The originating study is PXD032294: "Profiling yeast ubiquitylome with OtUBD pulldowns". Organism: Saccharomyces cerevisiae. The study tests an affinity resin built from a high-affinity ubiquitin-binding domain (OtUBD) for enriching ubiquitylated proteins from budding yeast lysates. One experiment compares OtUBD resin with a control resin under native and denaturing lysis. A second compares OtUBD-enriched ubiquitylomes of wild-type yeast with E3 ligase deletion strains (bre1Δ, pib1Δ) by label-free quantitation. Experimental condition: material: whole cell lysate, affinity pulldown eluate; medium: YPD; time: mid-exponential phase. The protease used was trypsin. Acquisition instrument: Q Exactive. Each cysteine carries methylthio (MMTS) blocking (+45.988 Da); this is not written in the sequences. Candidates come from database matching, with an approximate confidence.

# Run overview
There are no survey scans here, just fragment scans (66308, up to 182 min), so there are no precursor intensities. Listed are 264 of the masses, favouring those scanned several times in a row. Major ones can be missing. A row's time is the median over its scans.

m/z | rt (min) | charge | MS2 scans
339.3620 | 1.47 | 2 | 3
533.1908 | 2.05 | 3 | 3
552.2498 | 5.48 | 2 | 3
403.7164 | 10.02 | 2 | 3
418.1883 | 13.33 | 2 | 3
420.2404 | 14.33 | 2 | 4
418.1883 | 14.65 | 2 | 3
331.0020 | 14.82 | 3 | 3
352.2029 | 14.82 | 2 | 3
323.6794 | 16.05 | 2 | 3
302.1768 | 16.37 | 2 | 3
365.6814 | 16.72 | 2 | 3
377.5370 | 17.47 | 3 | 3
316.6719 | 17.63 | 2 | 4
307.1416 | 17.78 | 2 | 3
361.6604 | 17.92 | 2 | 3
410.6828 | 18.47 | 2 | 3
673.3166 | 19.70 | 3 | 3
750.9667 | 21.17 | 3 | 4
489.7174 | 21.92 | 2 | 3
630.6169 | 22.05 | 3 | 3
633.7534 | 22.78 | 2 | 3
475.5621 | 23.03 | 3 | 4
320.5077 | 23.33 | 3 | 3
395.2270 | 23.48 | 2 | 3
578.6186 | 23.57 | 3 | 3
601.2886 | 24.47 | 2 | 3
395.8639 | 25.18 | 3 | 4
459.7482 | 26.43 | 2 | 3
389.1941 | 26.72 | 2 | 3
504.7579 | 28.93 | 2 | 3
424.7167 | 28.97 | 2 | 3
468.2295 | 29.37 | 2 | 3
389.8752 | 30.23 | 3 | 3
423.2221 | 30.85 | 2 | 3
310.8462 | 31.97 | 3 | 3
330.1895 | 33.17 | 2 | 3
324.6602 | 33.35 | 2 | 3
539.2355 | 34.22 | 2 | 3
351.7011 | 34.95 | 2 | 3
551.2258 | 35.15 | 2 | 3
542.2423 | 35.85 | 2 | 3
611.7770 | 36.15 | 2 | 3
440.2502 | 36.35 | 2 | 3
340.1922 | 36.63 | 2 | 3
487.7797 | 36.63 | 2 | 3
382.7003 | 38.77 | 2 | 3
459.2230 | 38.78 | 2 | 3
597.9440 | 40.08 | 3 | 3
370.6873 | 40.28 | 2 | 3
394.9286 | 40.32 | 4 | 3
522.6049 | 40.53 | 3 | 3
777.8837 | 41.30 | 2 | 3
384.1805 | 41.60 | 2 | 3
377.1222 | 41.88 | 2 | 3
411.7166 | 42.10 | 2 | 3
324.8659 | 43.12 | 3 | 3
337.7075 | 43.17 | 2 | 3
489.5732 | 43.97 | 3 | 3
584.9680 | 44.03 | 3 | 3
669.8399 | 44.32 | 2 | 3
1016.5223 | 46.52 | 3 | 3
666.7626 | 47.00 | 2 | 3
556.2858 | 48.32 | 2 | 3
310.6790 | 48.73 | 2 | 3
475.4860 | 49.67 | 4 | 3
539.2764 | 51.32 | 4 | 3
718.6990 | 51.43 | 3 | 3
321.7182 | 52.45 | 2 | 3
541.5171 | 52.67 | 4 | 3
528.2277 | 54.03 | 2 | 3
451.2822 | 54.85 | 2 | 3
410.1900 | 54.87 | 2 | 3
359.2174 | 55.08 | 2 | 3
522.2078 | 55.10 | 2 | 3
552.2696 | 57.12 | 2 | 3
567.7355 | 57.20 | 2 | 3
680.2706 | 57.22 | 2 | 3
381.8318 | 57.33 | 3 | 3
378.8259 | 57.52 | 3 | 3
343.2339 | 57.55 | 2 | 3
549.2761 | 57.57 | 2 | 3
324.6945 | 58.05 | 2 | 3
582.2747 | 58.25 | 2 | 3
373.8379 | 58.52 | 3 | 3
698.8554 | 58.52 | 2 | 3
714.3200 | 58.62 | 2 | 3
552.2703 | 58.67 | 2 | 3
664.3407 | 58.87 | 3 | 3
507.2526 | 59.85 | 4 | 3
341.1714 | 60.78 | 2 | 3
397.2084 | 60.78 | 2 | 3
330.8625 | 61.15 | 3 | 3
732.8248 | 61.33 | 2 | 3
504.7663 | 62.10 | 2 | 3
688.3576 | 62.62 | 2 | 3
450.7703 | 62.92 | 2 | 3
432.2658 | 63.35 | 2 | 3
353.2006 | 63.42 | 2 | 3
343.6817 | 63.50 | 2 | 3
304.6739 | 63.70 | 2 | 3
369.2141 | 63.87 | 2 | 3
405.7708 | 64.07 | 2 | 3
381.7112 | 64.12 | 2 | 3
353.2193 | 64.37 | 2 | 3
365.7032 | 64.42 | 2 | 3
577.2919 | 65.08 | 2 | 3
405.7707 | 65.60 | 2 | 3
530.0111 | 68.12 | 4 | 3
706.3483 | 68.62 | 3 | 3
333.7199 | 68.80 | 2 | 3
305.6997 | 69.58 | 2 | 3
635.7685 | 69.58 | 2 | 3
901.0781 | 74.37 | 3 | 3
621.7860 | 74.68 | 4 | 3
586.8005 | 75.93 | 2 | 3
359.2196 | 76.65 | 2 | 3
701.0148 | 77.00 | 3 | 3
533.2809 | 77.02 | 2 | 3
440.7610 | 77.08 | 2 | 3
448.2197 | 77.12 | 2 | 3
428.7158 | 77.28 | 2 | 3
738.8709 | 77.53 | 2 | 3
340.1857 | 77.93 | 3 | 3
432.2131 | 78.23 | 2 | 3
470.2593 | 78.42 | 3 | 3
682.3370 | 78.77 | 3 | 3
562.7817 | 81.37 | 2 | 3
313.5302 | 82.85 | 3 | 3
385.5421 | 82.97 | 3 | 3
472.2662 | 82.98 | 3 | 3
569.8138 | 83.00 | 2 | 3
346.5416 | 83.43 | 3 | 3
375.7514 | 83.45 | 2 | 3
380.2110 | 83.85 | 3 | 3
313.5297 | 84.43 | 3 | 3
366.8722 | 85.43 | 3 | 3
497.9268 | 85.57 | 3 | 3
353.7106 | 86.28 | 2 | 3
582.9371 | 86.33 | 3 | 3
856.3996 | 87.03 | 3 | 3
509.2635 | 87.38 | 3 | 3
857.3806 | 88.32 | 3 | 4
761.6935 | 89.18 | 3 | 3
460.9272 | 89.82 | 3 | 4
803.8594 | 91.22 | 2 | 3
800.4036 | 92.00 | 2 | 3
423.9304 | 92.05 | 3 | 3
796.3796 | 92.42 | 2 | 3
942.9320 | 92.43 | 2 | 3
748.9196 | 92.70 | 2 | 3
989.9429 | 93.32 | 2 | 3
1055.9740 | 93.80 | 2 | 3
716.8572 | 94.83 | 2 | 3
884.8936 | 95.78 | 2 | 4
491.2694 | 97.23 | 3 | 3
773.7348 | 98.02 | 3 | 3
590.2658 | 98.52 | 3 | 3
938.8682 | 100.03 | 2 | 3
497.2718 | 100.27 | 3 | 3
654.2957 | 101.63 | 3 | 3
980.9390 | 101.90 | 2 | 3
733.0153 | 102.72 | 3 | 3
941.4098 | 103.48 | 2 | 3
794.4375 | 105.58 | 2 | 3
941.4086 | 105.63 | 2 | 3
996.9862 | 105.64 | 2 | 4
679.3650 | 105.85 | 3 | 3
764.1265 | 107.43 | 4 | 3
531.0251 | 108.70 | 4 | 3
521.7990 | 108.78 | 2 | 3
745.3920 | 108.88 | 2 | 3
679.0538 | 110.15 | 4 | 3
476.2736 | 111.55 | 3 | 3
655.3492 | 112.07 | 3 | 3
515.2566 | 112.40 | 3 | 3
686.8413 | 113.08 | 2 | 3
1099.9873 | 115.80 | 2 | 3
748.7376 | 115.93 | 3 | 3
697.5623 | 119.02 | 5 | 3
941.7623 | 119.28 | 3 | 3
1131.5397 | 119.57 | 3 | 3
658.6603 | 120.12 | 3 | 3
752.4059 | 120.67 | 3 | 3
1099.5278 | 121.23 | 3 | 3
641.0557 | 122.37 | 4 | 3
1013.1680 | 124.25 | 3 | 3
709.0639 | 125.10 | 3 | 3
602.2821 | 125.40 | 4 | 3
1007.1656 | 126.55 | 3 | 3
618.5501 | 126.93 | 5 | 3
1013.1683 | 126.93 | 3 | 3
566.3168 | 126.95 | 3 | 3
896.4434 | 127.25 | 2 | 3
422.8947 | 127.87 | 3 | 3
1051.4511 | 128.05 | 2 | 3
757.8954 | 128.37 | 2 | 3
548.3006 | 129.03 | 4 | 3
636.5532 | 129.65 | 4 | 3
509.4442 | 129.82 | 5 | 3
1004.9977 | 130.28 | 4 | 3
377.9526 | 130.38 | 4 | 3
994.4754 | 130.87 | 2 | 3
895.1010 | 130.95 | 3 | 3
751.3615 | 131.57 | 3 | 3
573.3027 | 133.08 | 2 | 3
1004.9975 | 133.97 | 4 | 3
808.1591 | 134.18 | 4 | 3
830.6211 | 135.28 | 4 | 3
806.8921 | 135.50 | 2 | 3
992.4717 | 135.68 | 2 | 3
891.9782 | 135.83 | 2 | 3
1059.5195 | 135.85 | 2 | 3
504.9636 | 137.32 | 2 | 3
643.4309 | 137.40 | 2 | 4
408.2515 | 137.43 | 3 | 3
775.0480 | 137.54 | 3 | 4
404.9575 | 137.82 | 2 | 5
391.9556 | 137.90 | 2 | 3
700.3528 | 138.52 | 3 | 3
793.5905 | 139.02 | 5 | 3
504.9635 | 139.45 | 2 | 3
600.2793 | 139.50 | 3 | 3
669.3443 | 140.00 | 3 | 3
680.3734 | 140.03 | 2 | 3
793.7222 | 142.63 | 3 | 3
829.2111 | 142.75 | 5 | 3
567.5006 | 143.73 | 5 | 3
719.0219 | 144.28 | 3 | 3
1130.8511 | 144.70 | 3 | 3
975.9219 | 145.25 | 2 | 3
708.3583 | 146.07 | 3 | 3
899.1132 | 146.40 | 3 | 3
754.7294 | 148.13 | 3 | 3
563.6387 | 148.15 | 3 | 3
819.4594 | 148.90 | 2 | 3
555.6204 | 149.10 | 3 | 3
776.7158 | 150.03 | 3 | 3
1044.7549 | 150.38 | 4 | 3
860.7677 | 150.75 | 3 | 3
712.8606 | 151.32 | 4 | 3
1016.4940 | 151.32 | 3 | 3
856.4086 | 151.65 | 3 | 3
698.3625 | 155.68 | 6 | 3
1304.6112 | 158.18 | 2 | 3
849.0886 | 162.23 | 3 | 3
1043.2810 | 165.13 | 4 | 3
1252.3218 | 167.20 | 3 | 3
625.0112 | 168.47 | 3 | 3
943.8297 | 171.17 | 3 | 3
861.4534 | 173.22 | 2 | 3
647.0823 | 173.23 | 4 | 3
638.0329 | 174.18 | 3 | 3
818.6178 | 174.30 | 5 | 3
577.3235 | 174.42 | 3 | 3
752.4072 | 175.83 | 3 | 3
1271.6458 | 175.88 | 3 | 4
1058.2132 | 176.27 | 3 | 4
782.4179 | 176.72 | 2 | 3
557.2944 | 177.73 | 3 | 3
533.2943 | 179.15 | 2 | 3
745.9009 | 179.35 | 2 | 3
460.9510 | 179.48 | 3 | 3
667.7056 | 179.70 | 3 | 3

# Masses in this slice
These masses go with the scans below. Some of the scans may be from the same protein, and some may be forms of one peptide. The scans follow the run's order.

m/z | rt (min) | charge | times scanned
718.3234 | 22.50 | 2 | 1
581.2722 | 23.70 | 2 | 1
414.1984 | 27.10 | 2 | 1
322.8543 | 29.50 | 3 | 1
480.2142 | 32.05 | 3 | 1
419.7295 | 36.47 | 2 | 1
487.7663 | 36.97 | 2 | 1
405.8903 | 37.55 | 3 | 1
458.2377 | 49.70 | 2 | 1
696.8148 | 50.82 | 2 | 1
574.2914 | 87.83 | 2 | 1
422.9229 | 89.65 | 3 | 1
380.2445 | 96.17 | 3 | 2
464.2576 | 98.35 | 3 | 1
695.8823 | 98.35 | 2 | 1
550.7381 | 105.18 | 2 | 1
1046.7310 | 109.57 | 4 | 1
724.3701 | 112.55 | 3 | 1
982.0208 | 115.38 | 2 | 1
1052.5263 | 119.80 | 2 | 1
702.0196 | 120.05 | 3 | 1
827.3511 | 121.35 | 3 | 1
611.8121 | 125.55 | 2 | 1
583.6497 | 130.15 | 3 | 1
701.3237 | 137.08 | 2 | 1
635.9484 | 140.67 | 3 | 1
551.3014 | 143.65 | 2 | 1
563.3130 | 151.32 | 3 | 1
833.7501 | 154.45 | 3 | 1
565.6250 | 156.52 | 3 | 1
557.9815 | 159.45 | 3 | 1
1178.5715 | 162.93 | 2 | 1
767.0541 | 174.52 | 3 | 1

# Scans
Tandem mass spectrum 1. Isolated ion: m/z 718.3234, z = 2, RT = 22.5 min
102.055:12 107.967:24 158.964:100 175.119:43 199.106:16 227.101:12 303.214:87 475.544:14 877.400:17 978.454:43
Candidate peptides:
* TPEETEDTNDKR as its M+1 isotope, probability 90%
Protein: ADP-ribosylation factor guanine nucleotide-exchange factor SEC7 (SEC7, P11075)
Peaks accounted for: 303.214 y2, 175.119 y1, 978.454 y8, 877.400 y7, 199.106 b2, 102.055 imm E, 227.101 int. PE

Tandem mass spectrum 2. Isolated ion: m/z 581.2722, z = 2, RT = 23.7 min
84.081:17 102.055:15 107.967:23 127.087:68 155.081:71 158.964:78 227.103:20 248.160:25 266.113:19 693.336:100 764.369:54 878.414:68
Candidate peptides:
* GPENAGSTAETK, probability 90%
Protein: ADP-ribosylation factor guanine nucleotide-exchange factor SEC7 (SEC7, P11075)
Peaks accounted for: 693.336 y7, 155.081 b2, 127.087 a2, 878.414 y9, 764.369 y8, 248.160 y2, 266.113 b3-H2O, 84.081 imm K-NH3, 102.055 imm E

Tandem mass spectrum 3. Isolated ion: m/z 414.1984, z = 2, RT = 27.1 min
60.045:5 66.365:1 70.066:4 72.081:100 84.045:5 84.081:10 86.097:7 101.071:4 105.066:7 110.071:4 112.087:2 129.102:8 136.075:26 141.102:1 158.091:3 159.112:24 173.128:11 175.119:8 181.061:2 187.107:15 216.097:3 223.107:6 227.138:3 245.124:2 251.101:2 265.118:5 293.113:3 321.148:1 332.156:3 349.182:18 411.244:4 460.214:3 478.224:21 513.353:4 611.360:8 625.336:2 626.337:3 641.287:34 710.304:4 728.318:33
Candidate peptides:
* VSYESSR, probability 99%
Protein: ADP-ribosylation factor guanine nucleotide-exchange factor SEC7 (SEC7, P11075)
Peaks accounted for: 72.081 imm V, 641.287 y5, 728.318 y6, 136.075 imm Y, 159.112 a2, 478.224 y4, 349.182 y3, 187.107 b2, 175.119 y1, 223.107 int. SY-CO, 84.045 imm E-H2O, 60.045 imm S, 265.118 int. YE-CO, 710.304 y6-H2O, 332.156 b3-H2O, 293.113 int. YE, 158.091 y1-NH3, 460.214 y4-H2O, 112.087 imm R-NH3, 245.124 y2-NH3, 251.101 int. SY, 321.148 y5++

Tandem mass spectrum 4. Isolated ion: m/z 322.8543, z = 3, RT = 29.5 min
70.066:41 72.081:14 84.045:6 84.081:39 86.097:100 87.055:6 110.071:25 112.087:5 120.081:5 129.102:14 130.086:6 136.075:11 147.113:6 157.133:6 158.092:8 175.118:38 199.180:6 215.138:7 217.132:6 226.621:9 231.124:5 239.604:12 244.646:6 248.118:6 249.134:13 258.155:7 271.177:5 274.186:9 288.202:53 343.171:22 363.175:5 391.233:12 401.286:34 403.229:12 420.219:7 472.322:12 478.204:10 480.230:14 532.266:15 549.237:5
Candidate peptides:
* KHNDALLR, probability 99%
Protein: ADP-ribosylation factor guanine nucleotide-exchange factor SEC7 (SEC7, P11075)
Peaks accounted for: 86.097 imm L/I, 288.202 y2, 84.081 imm K-NH3, 175.118 y1, 401.286 y3, 110.071 imm H, 249.134 b2-NH3, 239.604 b4-NH3++, 472.322 y4, 478.204 b4-NH3, 158.092 y1-NH3, 248.118 b4++, 87.055 imm N, 271.177 y2-NH3, 549.237 b5-NH3, 363.175 b3-NH3, 112.087 imm R-NH3

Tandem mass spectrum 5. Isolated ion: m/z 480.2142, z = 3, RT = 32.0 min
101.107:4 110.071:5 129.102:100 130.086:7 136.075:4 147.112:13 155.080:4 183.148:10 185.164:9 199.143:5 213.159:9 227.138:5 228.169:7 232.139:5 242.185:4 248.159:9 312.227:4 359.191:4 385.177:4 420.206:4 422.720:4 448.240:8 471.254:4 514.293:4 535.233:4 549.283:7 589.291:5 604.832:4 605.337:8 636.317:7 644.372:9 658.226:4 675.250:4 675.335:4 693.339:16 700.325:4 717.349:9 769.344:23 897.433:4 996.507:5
Candidate peptides:
* CKGPENAGSTAETK, probability 99%
Protein: ADP-ribosylation factor guanine nucleotide-exchange factor SEC7 (SEC7, P11075)
Peaks accounted for: 129.102 y1-H2O, 693.339 y7, 147.112 y1, 248.159 y2, 448.240 y4, 636.317 y6, 130.086 y1-NH3, 549.283 y5, 658.226 b6-NH3, 359.191 y3-H2O, 675.250 b6, 101.107 imm K
Likely co-fragmented peptide: KVVIVKPHDEGSK [z=3] - 228.169 b2, 420.206 y4, 535.233 y5, 769.344 y7, 897.433 y8, 996.507 y9

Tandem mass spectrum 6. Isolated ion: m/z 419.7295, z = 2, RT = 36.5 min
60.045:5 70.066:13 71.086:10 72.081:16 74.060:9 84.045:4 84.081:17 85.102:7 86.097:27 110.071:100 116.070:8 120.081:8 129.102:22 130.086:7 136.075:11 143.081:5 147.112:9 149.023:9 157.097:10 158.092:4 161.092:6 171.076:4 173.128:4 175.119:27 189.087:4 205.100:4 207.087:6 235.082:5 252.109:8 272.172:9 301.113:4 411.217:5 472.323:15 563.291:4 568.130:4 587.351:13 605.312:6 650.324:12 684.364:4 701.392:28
Candidate peptides:
* HNDALLR, probability 99%
Protein: ADP-ribosylation factor guanine nucleotide-exchange factor SEC7 (SEC7, P11075)
Peaks accounted for: 110.071 imm H, 701.392 y6, 86.097 imm L/I, 175.119 y1, 472.323 y4, 587.351 y5, 252.109 b2, 235.082 b2-NH3, 411.217 precursor-NH3++, 684.364 y6-NH3, 158.092 y1-NH3, 301.113 int. NDA

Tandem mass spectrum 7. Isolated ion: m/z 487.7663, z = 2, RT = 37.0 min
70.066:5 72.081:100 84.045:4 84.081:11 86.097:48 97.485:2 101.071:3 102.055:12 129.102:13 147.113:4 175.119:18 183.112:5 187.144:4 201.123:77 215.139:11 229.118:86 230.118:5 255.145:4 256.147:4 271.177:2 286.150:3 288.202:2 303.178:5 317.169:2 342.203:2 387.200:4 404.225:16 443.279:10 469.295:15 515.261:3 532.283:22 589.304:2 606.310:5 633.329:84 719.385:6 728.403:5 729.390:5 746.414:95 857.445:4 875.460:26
Candidate peptides:
* VEITQTQR, probability 99%
Protein: ADP-ribosylation factor guanine nucleotide-exchange factor SEC7 (SEC7, P11075)
Peaks accounted for: 72.081 imm V, 746.414 y6, 229.118 b2, 633.329 y5, 201.123 a2, 86.097 imm L/I, 875.460 y7, 532.283 y4, 175.119 y1, 404.225 y3, 102.055 imm E, 215.139 int. IT, 303.178 y2, 729.390 y6-NH3, 728.403 y6-H2O, 187.144 int. IT-CO, 387.200 y3-NH3, 857.445 y7-H2O, 84.045 imm E-H2O, 286.150 y2-NH3, 101.071 imm Q, 515.261 y4-NH3, 317.169 y5++, 342.203 b3

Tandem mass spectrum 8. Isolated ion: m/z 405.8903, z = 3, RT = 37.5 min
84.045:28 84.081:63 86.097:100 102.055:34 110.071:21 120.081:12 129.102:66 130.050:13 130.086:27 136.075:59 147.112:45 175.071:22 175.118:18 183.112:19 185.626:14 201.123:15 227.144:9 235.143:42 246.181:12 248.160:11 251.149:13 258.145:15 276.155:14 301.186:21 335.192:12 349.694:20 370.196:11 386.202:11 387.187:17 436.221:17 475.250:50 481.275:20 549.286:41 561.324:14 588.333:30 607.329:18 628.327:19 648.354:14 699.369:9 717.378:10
Candidate peptides:
* KATPTELAQEK, probability 99%
Protein: ADP-ribosylation factor guanine nucleotide-exchange factor SEC7 (SEC7, P11075)
Peaks accounted for: 86.097 imm L/I, 129.102 y1-H2O, 84.081 imm K-NH3, 475.250 y4, 147.112 y1, 102.055 imm E, 588.333 y5, 84.045 imm E-H2O, 130.086 y1-NH3, 301.186 b3, 481.275 b5-H2O, 628.327 b6, 183.112 b2-NH3, 387.187 y3-NH3, 258.145 y2-H2O, 276.155 y2, 386.202 y3-H2O, 717.378 y6, 699.369 y6-H2O

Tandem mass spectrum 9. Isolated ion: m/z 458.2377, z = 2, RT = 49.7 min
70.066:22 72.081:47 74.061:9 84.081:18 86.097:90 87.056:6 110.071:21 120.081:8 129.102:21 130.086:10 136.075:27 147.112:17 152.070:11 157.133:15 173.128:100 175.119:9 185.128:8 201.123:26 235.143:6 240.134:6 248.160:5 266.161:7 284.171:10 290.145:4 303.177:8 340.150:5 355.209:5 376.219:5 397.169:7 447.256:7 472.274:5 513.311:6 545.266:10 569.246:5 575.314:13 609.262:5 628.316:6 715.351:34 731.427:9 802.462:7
Candidate peptides:
* SLSSWAHK, probability 99%
Protein: ADP-ribosylation factor guanine nucleotide-exchange factor SEC7 (SEC7, P11075)
Peaks accounted for: 173.128 a2, 86.097 imm L/I, 715.351 y6, 201.123 b2, 110.071 imm H, 129.102 y1-H2O, 84.081 imm K-NH3, 147.112 y1, 130.086 y1-NH3, 284.171 y2, 266.161 y2-H2O, 628.316 y5, 355.209 y3

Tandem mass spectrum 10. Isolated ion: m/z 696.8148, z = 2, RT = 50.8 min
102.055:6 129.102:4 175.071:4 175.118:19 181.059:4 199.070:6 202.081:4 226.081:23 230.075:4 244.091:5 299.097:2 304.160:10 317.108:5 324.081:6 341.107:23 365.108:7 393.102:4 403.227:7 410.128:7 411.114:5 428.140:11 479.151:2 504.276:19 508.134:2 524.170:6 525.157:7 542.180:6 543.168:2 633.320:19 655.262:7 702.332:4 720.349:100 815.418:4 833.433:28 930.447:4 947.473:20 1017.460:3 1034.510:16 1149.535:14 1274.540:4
Candidate peptides:
* ENDSNISETVER, probability 99%
Protein: ADP-ribosylation factor guanine nucleotide-exchange factor SEC7 (SEC7, P11075)
Peaks accounted for: 720.349 y6, 833.433 y7, 341.107 b3-H2O, 226.081 b2-H2O, 947.473 y8, 504.276 y4, 633.320 y5, 175.118 y1, 1034.510 y9, 1149.535 y10, 428.140 b4-H2O, 304.160 y2, 655.262 b6-H2O, 403.227 y3, 542.180 b5-H2O, 102.055 a1, 244.091 b2, 317.108 int. NDS, 702.332 y6-H2O, 930.447 y8-NH3, 202.081 int. SN, 230.075 int. ND, 815.418 y7-H2O, 299.097 int. NDS-H2O, 543.168 b5-NH3

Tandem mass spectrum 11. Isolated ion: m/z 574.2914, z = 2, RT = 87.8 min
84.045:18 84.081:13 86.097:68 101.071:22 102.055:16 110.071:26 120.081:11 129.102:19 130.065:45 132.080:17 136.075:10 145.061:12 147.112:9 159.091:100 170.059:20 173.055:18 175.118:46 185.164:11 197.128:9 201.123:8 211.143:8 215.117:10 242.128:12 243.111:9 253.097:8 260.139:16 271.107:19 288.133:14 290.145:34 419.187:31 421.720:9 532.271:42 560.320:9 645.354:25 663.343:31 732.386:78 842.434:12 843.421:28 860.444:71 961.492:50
Candidate peptides:
* WTQSLLEDR, probability 99%
Protein: 5'-deoxynucleotidase YGK1 (YGK1, P53144)
Peaks accounted for: 159.091 imm W, 732.386 y6, 860.444 y7, 86.097 imm L/I, 961.492 y8, 175.118 y1, 532.271 y4, 290.145 y2, 419.187 y3, 843.421 y7-NH3, 645.354 y5, 101.071 imm Q, 84.045 imm E-H2O, 260.139 a2, 102.055 imm E, 288.133 b2, 842.434 y7-H2O, 421.720 y7-H2O++, 201.123 int. SL

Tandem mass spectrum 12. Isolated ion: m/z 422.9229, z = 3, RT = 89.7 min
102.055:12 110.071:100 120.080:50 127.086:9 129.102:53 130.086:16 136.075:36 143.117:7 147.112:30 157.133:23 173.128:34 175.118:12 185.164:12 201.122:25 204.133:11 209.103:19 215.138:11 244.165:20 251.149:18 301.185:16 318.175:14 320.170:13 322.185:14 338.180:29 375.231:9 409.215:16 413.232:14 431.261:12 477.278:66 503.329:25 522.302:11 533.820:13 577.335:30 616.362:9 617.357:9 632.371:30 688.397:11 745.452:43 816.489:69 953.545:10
Candidate peptides:
* LSLHALESLRK, probability 99%
Protein: ADP-ribosylation factor guanine nucleotide-exchange factor SEC7 (SEC7, P11075)
Peaks accounted for: 110.071 imm H, 816.489 y7, 477.278 y8++, 129.102 y1-H2O, 745.452 y6, 173.128 a2, 577.335 y10++, 632.371 y5, 147.112 y1, 338.180 int. SLH, 201.122 b2, 503.329 y4, 209.103 int. HA, 251.149 int. LH, 130.086 y1-NH3, 409.215 int. SLHA, 322.185 int. LHA, 320.170 int. SLH-H2O, 533.820 y9++, 102.055 imm E, 522.302 b5, 953.545 y8

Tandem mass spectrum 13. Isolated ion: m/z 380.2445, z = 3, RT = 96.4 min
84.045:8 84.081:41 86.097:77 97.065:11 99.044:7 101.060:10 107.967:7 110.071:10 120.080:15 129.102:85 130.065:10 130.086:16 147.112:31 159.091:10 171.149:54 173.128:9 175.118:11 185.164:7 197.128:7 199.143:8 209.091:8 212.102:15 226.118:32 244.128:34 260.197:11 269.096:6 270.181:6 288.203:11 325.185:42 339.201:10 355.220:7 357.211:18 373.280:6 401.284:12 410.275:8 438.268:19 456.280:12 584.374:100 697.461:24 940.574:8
Candidate peptides:
* VVDKIPNLLK, probability 99%
Protein: ADP-ribosylation factor guanine nucleotide-exchange factor SEC7 (SEC7, P11075)
Peaks accounted for: 584.374 y5, 129.102 y1-H2O, 86.097 imm L/I, 171.149 a2, 325.185 int. IPN, 84.081 imm K-NH3, 244.128 int. DK, 147.112 y1, 697.461 y6, 438.268 int. IPNL, 357.211 int. DKI, 130.086 y1-NH3, 212.102 int. PN, 456.280 int. VDKI, 260.197 y2, 199.143 b2, 940.574 y8, 373.280 y3

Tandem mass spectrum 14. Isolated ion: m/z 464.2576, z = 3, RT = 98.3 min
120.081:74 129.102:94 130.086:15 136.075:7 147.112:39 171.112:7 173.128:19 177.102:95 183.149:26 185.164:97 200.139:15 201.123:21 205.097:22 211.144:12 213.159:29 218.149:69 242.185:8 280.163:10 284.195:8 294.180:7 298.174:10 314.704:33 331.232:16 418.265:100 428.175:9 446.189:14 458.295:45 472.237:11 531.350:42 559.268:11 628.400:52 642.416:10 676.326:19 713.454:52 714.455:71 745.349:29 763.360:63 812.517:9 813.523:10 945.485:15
Candidate peptides:
* GFLKDDSPISIAK, probability 99%
Protein: ADP-ribosylation factor guanine nucleotide-exchange factor SEC7 (SEC7, P11075)
Peaks accounted for: 418.265 y4, 177.102 a2, 129.102 y1-H2O, 120.081 imm F, 218.149 y2, 763.360 b7, 628.400 y6, 531.350 y5, 147.112 y1, 314.704 y6++, 745.349 b7-H2O, 183.149 int. PI-CO, 205.097 b2, 201.123 y2-NH3, 676.326 b6, 331.232 y3, 130.086 y1-NH3, 945.485 y9, 200.139 y2-H2O, 446.189 int. KDDS, 211.144 int. PI, 472.237 int. LKDD, 298.174 int. SPI, 280.163 int. SPI-H2O, 242.185 int. LK

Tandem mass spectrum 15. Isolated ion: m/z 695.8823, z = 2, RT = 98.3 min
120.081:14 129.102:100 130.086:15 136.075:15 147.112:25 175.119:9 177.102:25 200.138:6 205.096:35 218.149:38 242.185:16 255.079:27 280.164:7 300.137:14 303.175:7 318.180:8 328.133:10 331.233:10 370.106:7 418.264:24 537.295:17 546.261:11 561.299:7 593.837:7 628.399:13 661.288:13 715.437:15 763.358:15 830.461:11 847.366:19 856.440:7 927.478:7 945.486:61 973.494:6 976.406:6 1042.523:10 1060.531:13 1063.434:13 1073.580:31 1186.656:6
The same neutral mass as scan 14, in a different charge state and at about the same time. The peaks in common include that scan's b2, b7, y1, y2, y3, y4, y6 and y9.
Candidate peptides:
* GFLKDDSPISIAK, probability 99%
Protein: ADP-ribosylation factor guanine nucleotide-exchange factor SEC7 (SEC7, P11075)
Peaks accounted for: 129.102 y1-H2O, 945.486 y9, 218.149 y2, 205.096 b2, 1073.580 y10, 147.112 y1, 177.102 a2, 418.264 y4, 537.295 y10++, 242.185 int. LK, 715.437 y7, 130.086 y1-NH3, 763.358 b7, 120.081 imm F, 1060.531 b10, 628.399 y6, 830.461 y8, 1042.523 b10-H2O, 331.233 y3, 318.180 b3, 927.478 y9-H2O, 593.837 y11++, 561.299 b5, 1186.656 y11, 200.138 y2-H2O, 973.494 b9

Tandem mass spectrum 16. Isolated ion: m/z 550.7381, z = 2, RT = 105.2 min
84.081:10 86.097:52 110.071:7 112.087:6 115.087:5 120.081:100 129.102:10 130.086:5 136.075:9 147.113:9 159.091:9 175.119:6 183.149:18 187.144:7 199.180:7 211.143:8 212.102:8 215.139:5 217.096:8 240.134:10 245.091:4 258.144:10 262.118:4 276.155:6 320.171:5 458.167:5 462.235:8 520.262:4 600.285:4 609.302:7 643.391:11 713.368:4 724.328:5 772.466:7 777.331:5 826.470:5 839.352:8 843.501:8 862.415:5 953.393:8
Candidate peptides:
* FNDDFWEK, probability 99%
Protein: ADP-ribosylation factor guanine nucleotide-exchange factor SEC7 (SEC7, P11075)
Peaks accounted for: 120.081 imm F, 129.102 y1-H2O, 258.144 y2-H2O, 84.081 imm K-NH3, 147.113 y1, 159.091 imm W, 462.235 y3, 953.393 y7, 839.352 y6, 609.302 y4, 276.155 y2, 130.086 y1-NH3, 724.328 y5, 245.091 b2-NH3, 262.118 b2

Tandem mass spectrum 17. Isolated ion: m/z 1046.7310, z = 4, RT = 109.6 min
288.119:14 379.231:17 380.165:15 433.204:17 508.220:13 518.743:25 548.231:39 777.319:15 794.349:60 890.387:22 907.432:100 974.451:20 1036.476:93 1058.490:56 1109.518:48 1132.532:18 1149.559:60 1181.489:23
Candidate peptides:
* NHQQQSAIELSEASENAETPAPLTLENM[Oxidation]DKLNDDEER as its M+1 isotope, probability 85%
* other, probability 15%
Protein: ADP-ribosylation factor guanine nucleotide-exchange factor SEC7 (SEC7, P11075)
Peaks accounted for: 907.432 b8, 1036.476 b9, 1149.559 b10, 794.349 b7, 1058.490 y18++, 548.231 y4, 518.743 b9++, 890.387 y7, 974.451 y16++, 1132.532 b10-NH3, 433.204 y3, 379.231 int. PAPL, 380.165 b3, 777.319 b7-NH3, 288.119 int. SEA, 508.220 b4

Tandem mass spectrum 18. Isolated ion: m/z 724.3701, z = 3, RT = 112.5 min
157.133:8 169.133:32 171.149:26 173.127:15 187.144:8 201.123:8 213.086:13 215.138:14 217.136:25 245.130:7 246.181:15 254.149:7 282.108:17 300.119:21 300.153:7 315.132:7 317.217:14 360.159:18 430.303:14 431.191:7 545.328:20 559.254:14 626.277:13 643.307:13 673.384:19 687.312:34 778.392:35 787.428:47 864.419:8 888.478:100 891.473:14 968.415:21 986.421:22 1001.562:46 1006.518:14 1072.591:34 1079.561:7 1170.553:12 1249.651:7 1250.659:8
Candidate peptides:
* LMDAQQPDSIAITNQDLAVK, probability 99%
Protein: ADP-ribosylation factor guanine nucleotide-exchange factor SEC7 (SEC7, P11075)
Peaks accounted for: 888.478 y8, 787.428 y7, 1001.562 y9, 687.312 b6, 1072.591 y10, 217.136 a2, 986.421 b9, 968.415 b9-H2O, 300.119 int. PDS, 545.328 y5, 673.384 y6, 360.159 b3, 282.108 int. PDS-H2O, 246.181 y2, 173.127 int. SI-CO, 559.254 b5, 430.303 y4, 317.217 y3, 215.138 int. IT, 213.086 int. PD, 1170.553 b11, 201.123 int. SI, 187.144 int. IT-CO, 245.130 b2, 431.191 b4, 315.132 int. DAQ, 300.153 int. DLA

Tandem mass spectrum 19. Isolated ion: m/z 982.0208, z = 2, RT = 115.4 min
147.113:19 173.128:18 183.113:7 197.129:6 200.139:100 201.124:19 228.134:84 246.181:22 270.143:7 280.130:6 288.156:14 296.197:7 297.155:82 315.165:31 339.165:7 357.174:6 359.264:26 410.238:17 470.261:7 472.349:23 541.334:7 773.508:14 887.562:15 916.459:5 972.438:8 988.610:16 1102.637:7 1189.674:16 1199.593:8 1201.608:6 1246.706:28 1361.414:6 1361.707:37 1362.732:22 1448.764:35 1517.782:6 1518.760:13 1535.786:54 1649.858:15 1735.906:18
Candidate peptides:
* NISLSSN[Deamidated]GSNTNSTIILVK, probability 98%
Protein: ADP-ribosylation factor guanine nucleotide-exchange factor SEC7 (SEC7, P11075)
Peaks accounted for: 200.139 a2, 228.134 b2, 297.155 b3-H2O, 1535.786 y15, 1448.764 y14, 315.165 b3, 1246.706 y12, 359.264 y3, 472.349 y4, 246.181 y2, 147.113 y1, 201.124 int. IS, 173.128 int. IS-CO, 1735.906 y17, 410.238 b4-H2O, 1189.674 y11, 988.610 y9, 887.562 y8, 773.508 y7, 288.156 int. SLS, 1518.760 y15-NH3, 270.143 int. SLS-H2O, 183.113 int. IS-H2O, 1102.637 y10, 1517.782 y15-H2O

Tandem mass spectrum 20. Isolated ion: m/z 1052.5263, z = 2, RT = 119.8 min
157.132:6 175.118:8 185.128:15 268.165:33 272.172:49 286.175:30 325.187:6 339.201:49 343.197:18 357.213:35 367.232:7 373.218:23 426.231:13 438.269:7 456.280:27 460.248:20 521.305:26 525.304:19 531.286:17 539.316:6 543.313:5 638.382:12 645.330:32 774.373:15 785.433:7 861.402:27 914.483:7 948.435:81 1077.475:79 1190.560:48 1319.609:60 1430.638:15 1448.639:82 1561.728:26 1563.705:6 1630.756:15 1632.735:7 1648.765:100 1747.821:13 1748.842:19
Candidate peptides:
* ALTAVSLEEIESSENASTPR, probability 99%
Protein: ADP-ribosylation factor guanine nucleotide-exchange factor SEC7 (SEC7, P11075)
Peaks accounted for: 1648.765 y15, 1448.639 y13, 948.435 y9, 1077.475 y10, 1319.609 y12, 339.201 b4-H2O, 272.172 y2, 1190.560 y11, 357.213 b4, 268.165 b3-H2O, 645.330 y6, 286.175 b3, 861.402 y8, 456.280 b5, 1561.728 y14, 373.218 y3, 460.248 y4, 525.304 b6-H2O, 531.286 y5, 774.373 y7, 185.128 b2, 1430.638 y13-H2O, 1630.756 y15-H2O, 1747.821 y16, 638.382 b7-H2O, 175.118 y1, 914.483 b9, 785.433 b8, 438.269 b5-H2O, 157.132 a2, 543.313 b6

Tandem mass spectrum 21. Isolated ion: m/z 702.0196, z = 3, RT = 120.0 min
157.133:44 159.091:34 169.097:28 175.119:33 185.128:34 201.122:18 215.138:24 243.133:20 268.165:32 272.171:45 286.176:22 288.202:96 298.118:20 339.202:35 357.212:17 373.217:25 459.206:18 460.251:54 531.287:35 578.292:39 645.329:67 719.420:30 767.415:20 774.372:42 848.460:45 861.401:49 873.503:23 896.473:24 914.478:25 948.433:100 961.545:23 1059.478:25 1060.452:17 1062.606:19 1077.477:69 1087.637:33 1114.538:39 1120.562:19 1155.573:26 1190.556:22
Same neutral mass as scan 20, at another charge and at about the same time. Recurring here: scan 20's y4, y5, y6, y7, y8, y9, y10 and y11.
Candidate peptides:
* ALTAVSLEEIESSENASTPR, probability 99%
Protein: ADP-ribosylation factor guanine nucleotide-exchange factor SEC7 (SEC7, P11075)
Peaks accounted for: 948.433 y9, 1077.477 y10, 645.329 y6, 460.251 y4, 861.401 y8, 272.171 y2, 157.133 a2, 774.372 y7, 339.202 b4-H2O, 531.287 y5, 185.128 b2, 175.119 y1, 268.165 b3-H2O, 373.217 y3, 1059.478 y10-H2O, 914.478 b9, 896.473 b9-H2O, 215.138 int. LT, 286.176 b3, 1190.556 y11, 243.133 int. LE, 459.206 int. SLEE, 201.122 int. SL, 357.212 b4, 1060.452 y10-NH3

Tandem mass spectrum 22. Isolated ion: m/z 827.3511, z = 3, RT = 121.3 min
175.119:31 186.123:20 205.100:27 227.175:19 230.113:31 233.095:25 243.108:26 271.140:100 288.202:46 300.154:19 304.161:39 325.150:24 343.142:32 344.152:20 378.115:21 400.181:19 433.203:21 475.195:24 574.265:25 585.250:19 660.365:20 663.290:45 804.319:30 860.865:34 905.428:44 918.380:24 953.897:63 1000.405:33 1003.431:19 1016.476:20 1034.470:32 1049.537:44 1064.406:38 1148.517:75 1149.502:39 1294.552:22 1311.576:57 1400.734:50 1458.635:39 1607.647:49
Candidate peptides:
* MTQNVADICFYNENKTEEER, probability 90%
Protein: ADP-ribosylation factor guanine nucleotide-exchange factor SEC7 (SEC7, P11075)
Peaks accounted for: 1148.517 y9, 953.897 y15++, 1311.576 y10, 1607.647 y12, 663.290 y5, 905.428 y7, 304.161 y2, 1458.635 y11, 860.865 y13++, 1034.470 y8, 343.142 b3-H2O, 175.119 y1, 230.113 int. TQ, 804.319 y12++, 205.100 a2, 243.108 int. QN, 574.265 b5, 233.095 b2, 475.195 b4, 918.380 y14++, 1294.552 y10-NH3, 378.115 int. DIC, 433.203 y3, 344.152 int. TQN, 300.154 int. ADI, 1003.431 y16++, 400.181 int. NVAD

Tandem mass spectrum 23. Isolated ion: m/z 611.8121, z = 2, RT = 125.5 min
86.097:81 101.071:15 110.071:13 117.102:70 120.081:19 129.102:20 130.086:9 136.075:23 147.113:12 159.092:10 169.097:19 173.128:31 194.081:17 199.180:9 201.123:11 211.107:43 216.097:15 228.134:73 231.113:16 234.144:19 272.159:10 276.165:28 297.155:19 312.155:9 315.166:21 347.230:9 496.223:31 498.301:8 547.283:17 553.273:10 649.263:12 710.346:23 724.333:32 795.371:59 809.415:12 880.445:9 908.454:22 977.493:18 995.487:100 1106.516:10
Candidate peptides:
* VQSLALDCLSK, probability 99%
Protein: ADP-ribosylation factor guanine nucleotide-exchange factor SEC7 (SEC7, P11075)
Peaks accounted for: 995.487 y9, 86.097 imm L/I, 228.134 b2, 795.371 y7, 211.107 b2-NH3, 724.333 y6, 173.128 int. SL-CO, 496.223 y4, 908.454 y8, 315.166 b3, 129.102 y1-H2O, 297.155 b3-H2O, 234.144 y2, 216.097 int. QS, 101.071 imm Q, 147.113 y1, 201.123 int. SL, 1106.516 y10-NH3, 272.159 int. SLA, 553.273 y10-H2O++, 347.230 y3, 130.086 y1-NH3

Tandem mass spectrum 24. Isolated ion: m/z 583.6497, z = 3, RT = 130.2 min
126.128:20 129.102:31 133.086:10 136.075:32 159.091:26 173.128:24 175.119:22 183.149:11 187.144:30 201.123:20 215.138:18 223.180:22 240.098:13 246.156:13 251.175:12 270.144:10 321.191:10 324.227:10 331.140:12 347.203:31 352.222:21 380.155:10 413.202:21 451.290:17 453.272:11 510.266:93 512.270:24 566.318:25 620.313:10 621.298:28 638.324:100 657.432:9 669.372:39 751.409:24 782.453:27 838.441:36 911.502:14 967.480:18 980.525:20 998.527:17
Candidate peptides:
* SGWKPILESLQYTAR, probability 99%
Protein: ADP-ribosylation factor guanine nucleotide-exchange factor SEC7 (SEC7, P11075)
Peaks accounted for: 638.324 y5, 510.266 y4, 669.372 b6, 838.441 y7, 136.075 imm Y, 347.203 y3, 621.298 y5-NH3, 782.453 b7, 159.091 imm W, 173.128 int. SL-CO, 751.409 y6, 175.119 y1, 980.525 b9-H2O, 201.123 int. SL, 967.480 y8, 998.527 b9, 911.502 b8, 246.156 y2, 331.140 b3, 453.272 int. PILE, 620.313 y5-H2O, 324.227 int. PIL

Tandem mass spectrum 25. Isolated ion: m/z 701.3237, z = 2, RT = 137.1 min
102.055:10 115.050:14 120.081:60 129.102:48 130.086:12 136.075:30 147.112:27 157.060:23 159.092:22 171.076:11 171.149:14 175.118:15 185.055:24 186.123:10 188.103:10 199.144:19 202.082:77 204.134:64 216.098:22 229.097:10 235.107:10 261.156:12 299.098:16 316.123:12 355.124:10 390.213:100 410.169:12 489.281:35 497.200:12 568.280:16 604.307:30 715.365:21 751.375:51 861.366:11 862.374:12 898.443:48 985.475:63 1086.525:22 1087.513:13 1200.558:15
Candidate peptides:
* SNNTSFFDVWGK, probability 99%
Protein: ADP-ribosylation factor guanine nucleotide-exchange factor SEC7 (SEC7, P11075)
Peaks accounted for: 390.213 y3, 202.082 b2, 204.134 y2, 985.475 y8, 120.081 imm F, 751.375 y6, 129.102 y1-H2O, 898.443 y7, 489.281 y4, 604.307 y5, 147.112 y1, 185.055 b2-NH3, 159.092 imm W, 1086.525 y9, 216.098 int. NT, 299.098 b3-NH3, 1200.558 y10, 316.123 b3, 410.169 int. FFD, 130.086 y1-NH3, 497.200 int. SFFD, 188.103 int. NT-CO, 186.123 y2-H2O, 235.107 int. SF

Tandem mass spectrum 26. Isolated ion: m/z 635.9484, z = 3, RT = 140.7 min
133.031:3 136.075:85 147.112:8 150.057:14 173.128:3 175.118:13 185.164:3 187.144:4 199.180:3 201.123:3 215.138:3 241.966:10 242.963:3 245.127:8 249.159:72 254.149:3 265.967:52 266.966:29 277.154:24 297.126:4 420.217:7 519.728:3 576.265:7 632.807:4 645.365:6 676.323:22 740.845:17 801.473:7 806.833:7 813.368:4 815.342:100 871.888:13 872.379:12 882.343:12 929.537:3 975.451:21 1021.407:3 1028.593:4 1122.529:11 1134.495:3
Candidate peptides:
* YLCESIIRPCSESASR, probability 99%
Protein: 5'-deoxynucleotidase YGK1 (YGK1, P53144)
Peaks accounted for: 815.342 y14++, 136.075 imm Y, 249.159 a2, 277.154 b2, 676.323 y12++, 740.845 y13++, 175.118 y1, 871.888 y15++, 882.343 y8, 245.127 y2-NH3, 576.265 y10++, 806.833 y14-NH3++, 420.217 y4, 632.807 y11++, 173.128 int. SI-CO, 1134.495 y10-NH3, 201.123 int. SI, 519.728 y9++, 1021.407 y9-NH3

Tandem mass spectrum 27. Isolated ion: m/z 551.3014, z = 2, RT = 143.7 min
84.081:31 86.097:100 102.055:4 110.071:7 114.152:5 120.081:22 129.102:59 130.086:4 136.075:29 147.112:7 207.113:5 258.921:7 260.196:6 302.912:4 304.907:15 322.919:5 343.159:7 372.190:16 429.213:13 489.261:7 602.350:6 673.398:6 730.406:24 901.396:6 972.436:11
Candidate peptides:
* [Gln->pyro-Glu]-QFLGAINDIK, probability 99%
Protein: 5'-deoxynucleotidase YGK1 (YGK1, P53144)
Peaks accounted for: 86.097 imm L/I, 129.102 y1-H2O, 84.081 imm K-NH3, 730.406 y7, 120.081 imm F, 372.190 b3, 429.213 b4, 489.261 y4, 343.159 int. IND, 147.112 y1, 260.196 y2, 602.350 y5, 130.086 y1-NH3

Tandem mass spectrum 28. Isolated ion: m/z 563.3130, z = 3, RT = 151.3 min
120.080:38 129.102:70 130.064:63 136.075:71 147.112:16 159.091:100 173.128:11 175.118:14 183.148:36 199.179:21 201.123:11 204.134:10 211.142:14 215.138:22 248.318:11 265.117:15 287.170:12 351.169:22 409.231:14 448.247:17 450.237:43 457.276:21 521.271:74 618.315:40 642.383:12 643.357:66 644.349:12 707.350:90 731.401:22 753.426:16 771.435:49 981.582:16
Candidate peptides:
* IKLEWTPLWAVM[Oxidation]GK, probability 99%
Protein: ADP-ribosylation factor guanine nucleotide-exchange factor SEC7 (SEC7, P11075)
Peaks accounted for: 159.091 imm W, 707.350 y6, 521.271 y5, 129.102 y1-H2O, 643.357 y6-CH4SO, 771.435 b6, 450.237 y4, 183.148 int. PL-CO, 351.169 y3, 457.276 y5-CH4SO, 753.426 b6-H2O, 147.112 y1, 981.582 b8, 211.142 int. PL, 287.170 y3-CH4SO, 204.134 y2

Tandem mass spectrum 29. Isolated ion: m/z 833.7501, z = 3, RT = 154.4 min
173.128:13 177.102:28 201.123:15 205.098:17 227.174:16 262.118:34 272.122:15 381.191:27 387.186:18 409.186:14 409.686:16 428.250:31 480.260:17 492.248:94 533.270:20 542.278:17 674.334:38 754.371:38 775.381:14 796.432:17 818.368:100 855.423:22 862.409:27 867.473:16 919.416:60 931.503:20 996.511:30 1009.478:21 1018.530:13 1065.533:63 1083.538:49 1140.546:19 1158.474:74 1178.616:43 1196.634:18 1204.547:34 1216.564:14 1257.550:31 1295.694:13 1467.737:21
Candidate peptides:
* IALVHDFAESLVGDITPNDPM[Oxidation]TK, probability 90%
Protein: 5'-deoxynucleotidase YGK1 (YGK1, P53144)
Peaks accounted for: 818.368 y7, 492.248 y4, 1065.533 b10-H2O, 919.416 y8, 1083.538 b10, 1178.616 b11-H2O, 754.371 y7-CH4SO, 1204.547 y11, 428.250 y4-CH4SO, 996.511 b9, 855.423 y8-CH4SO, 1467.737 b14, 533.270 b10-H2O++, 1140.546 y11-CH4SO, 387.186 int. GDIT, 1196.634 b11, 542.278 b10++, 796.432 b7, 867.473 b8, 409.686 y7++, 272.122 int. VGD, 201.123 int. SL, 173.128 int. SL-CO, 1295.694 b12

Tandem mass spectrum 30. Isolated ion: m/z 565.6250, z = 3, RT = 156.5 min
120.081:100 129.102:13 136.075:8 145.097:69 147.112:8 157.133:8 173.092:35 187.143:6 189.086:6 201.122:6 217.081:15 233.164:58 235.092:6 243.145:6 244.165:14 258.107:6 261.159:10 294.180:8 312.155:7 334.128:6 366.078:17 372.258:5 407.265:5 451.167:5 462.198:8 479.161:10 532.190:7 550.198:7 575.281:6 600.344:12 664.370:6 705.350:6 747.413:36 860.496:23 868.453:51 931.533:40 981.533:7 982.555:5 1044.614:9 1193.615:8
Candidate peptides:
* TALSECIAIFNNKPK, probability 99%
Protein: ADP-ribosylation factor guanine nucleotide-exchange factor SEC7 (SEC7, P11075)
Peaks accounted for: 120.081 imm F, 145.097 a2, 233.164 int. IF-CO, 931.533 y8, 747.413 y6, 173.092 b2, 860.496 y7, 366.078 int. SEC, 217.081 int. SE, 244.165 y2, 129.102 y1-H2O, 600.344 y5, 261.159 int. IF, 479.161 int. LSEC, 1044.614 y9, 1193.615 y10, 147.112 y1, 705.350 y12++, 243.145 int. NK, 201.122 int. LS, 189.086 int. SE-CO, 372.258 y3

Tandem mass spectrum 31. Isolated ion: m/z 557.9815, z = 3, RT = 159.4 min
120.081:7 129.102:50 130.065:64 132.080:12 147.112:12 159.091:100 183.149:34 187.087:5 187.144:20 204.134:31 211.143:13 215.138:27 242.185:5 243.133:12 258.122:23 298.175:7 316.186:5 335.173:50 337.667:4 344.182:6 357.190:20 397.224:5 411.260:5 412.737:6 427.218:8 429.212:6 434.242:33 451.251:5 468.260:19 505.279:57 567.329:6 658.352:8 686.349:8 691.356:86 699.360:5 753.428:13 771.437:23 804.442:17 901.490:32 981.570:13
Against scan 28, this peptide measures about 15.99 Da lighter. Recurring here: scan 28's b6, b8, y1 and y2. Moved by the same mass: scan 28's y3 to 335.173, y4 to 434.242, y5 to 505.279, y6 to 691.356.
Candidate peptides:
* IKLEWTPLWAVMGK, probability 99%
Protein: ADP-ribosylation factor guanine nucleotide-exchange factor SEC7 (SEC7, P11075)
Peaks accounted for: 159.091 imm W, 691.356 y6, 505.279 y5, 335.173 y3, 129.102 y1-H2O, 183.149 int. PL-CO, 434.242 y4, 901.490 y8, 204.134 y2, 215.138 int. LE-CO, 771.437 b6, 258.122 int. WA, 357.190 int. WAV, 468.260 int. PLWA, 804.442 y7, 211.143 int. PL, 981.570 b8, 753.428 b6-H2O, 243.133 int. LE, 147.112 y1, 429.212 int. LEW, 567.329 int. PLWAV, 451.251 y8++, 397.224 int. PLW, 242.185 b2, 337.667 y6-NH3++

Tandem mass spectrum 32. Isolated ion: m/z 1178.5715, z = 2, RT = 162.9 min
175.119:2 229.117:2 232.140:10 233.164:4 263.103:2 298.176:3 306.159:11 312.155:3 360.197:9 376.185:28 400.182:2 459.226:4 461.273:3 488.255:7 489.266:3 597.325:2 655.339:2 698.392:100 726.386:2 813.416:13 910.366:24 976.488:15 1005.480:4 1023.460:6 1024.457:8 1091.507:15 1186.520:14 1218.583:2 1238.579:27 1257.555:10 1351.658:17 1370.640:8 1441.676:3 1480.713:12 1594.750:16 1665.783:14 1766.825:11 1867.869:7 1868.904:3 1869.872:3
Candidate peptides:
* LFDLTTANELFDYDPLQQGR, probability 99%
Protein: ADP-ribosylation factor guanine nucleotide-exchange factor SEC7 (SEC7, P11075)
Peaks accounted for: 698.392 y6, 376.185 b3, 1238.579 y10, 1351.658 y11, 1594.750 y13, 976.488 y8, 1091.507 y9, 1665.783 y14, 813.416 y7, 1480.713 y12, 1766.825 y15, 232.140 y2, 360.197 y3, 488.255 y4, 1867.869 y16, 233.164 a2, 1005.480 b9, 489.266 b4, 1868.904 b16, 461.273 a4, 175.119 y1, 263.103 int. FD, 229.117 int. DL

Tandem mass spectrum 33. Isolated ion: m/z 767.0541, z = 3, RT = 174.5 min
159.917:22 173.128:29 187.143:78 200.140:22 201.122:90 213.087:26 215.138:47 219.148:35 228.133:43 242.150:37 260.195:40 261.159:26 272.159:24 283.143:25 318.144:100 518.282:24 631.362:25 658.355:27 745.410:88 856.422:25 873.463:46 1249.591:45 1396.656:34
Candidate peptides:
* TSFVGALVQFCNLQNLEEIK, probability 90%
Protein: ADP-ribosylation factor guanine nucleotide-exchange factor SEC7 (SEC7, P11075)
Peaks accounted for: 318.144 b3-H2O, 745.410 y6, 873.463 y7, 1249.591 y10, 228.133 int. VQ, 260.195 y2, 242.150 int. LQ, 1396.656 y11, 658.355 b7-H2O, 631.362 y5, 518.282 y4, 200.140 int. VQ-CO

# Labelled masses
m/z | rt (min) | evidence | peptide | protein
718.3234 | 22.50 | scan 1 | TPEETEDTNDKR as its M+1 isotope | SEC7
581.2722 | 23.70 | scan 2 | GPENAGSTAETK | SEC7
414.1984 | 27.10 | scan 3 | VSYESSR | SEC7
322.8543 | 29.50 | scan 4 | KHNDALLR | SEC7
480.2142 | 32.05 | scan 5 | CKGPENAGSTAETK | SEC7
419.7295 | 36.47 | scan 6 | HNDALLR | SEC7
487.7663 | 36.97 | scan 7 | VEITQTQR | SEC7
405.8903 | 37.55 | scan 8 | KATPTELAQEK | SEC7
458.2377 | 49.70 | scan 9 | SLSSWAHK | SEC7
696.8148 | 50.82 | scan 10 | ENDSNISETVER | SEC7
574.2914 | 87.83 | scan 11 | WTQSLLEDR | YGK1
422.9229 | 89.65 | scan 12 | LSLHALESLRK | SEC7
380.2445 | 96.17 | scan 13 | VVDKIPNLLK | SEC7
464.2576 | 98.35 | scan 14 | GFLKDDSPISIAK | SEC7
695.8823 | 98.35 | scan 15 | GFLKDDSPISIAK | SEC7
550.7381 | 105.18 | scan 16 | FNDDFWEK | SEC7
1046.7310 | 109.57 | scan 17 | NHQQQSAIELSEASENAETPAPLTLENM[Oxidation]DKLNDDEER as its M+1 isotope | SEC7
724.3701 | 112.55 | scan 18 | LMDAQQPDSIAITNQDLAVK | SEC7
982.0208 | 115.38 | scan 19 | NISLSSN[Deamidated]GSNTNSTIILVK | SEC7
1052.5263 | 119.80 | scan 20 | ALTAVSLEEIESSENASTPR | SEC7
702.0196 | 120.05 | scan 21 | ALTAVSLEEIESSENASTPR | SEC7
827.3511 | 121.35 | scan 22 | MTQNVADICFYNENKTEEER | SEC7
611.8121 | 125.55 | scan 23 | VQSLALDCLSK | SEC7
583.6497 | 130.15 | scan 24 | SGWKPILESLQYTAR | SEC7
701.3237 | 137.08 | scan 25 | SNNTSFFDVWGK | SEC7
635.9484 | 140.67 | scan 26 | YLCESIIRPCSESASR | YGK1
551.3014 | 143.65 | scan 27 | [Gln->pyro-Glu]-QFLGAINDIK | YGK1
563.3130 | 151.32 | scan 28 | IKLEWTPLWAVM[Oxidation]GK | SEC7
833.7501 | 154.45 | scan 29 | IALVHDFAESLVGDITPNDPM[Oxidation]TK | YGK1
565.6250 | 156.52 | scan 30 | TALSECIAIFNNKPK | SEC7
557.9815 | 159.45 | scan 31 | IKLEWTPLWAVMGK | SEC7
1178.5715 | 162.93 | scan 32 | LFDLTTANELFDYDPLQQGR | SEC7
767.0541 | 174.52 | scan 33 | TSFVGALVQFCNLQNLEEIK | SEC7

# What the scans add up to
- Scans 1, 2, 3, 4, 5, 6, 7, 8, 9, 10, 12, 13, 14, 15, 16, 17, 18, 19, 20, 21, 22, 23, 24, 25, 28, 30, 31, 32 and 33: 26 peptides of ADP-ribosylation factor guanine nucleotide-exchange factor SEC7 (SEC7, P11075). These scans cover residues 51-64, 76-87, 210-228, 291-301, 442-498, 679-686, 746-753, 829-843, 853-865, 1137-1156, 1219-1248, 1292-1311, 1329-1342, 1422-1436, 1488-1526, 1573-1580, 1690-1709, 1735-1746 and 1882-1891 of its 2009 residues.
- Scans 11, 26, 27 and 29: 4 peptides of 5'-deoxynucleotidase YGK1 (YGK1, P53144). These scans cover residues 85-107, 120-135, 182-191 and 198-206 of its 215 residues.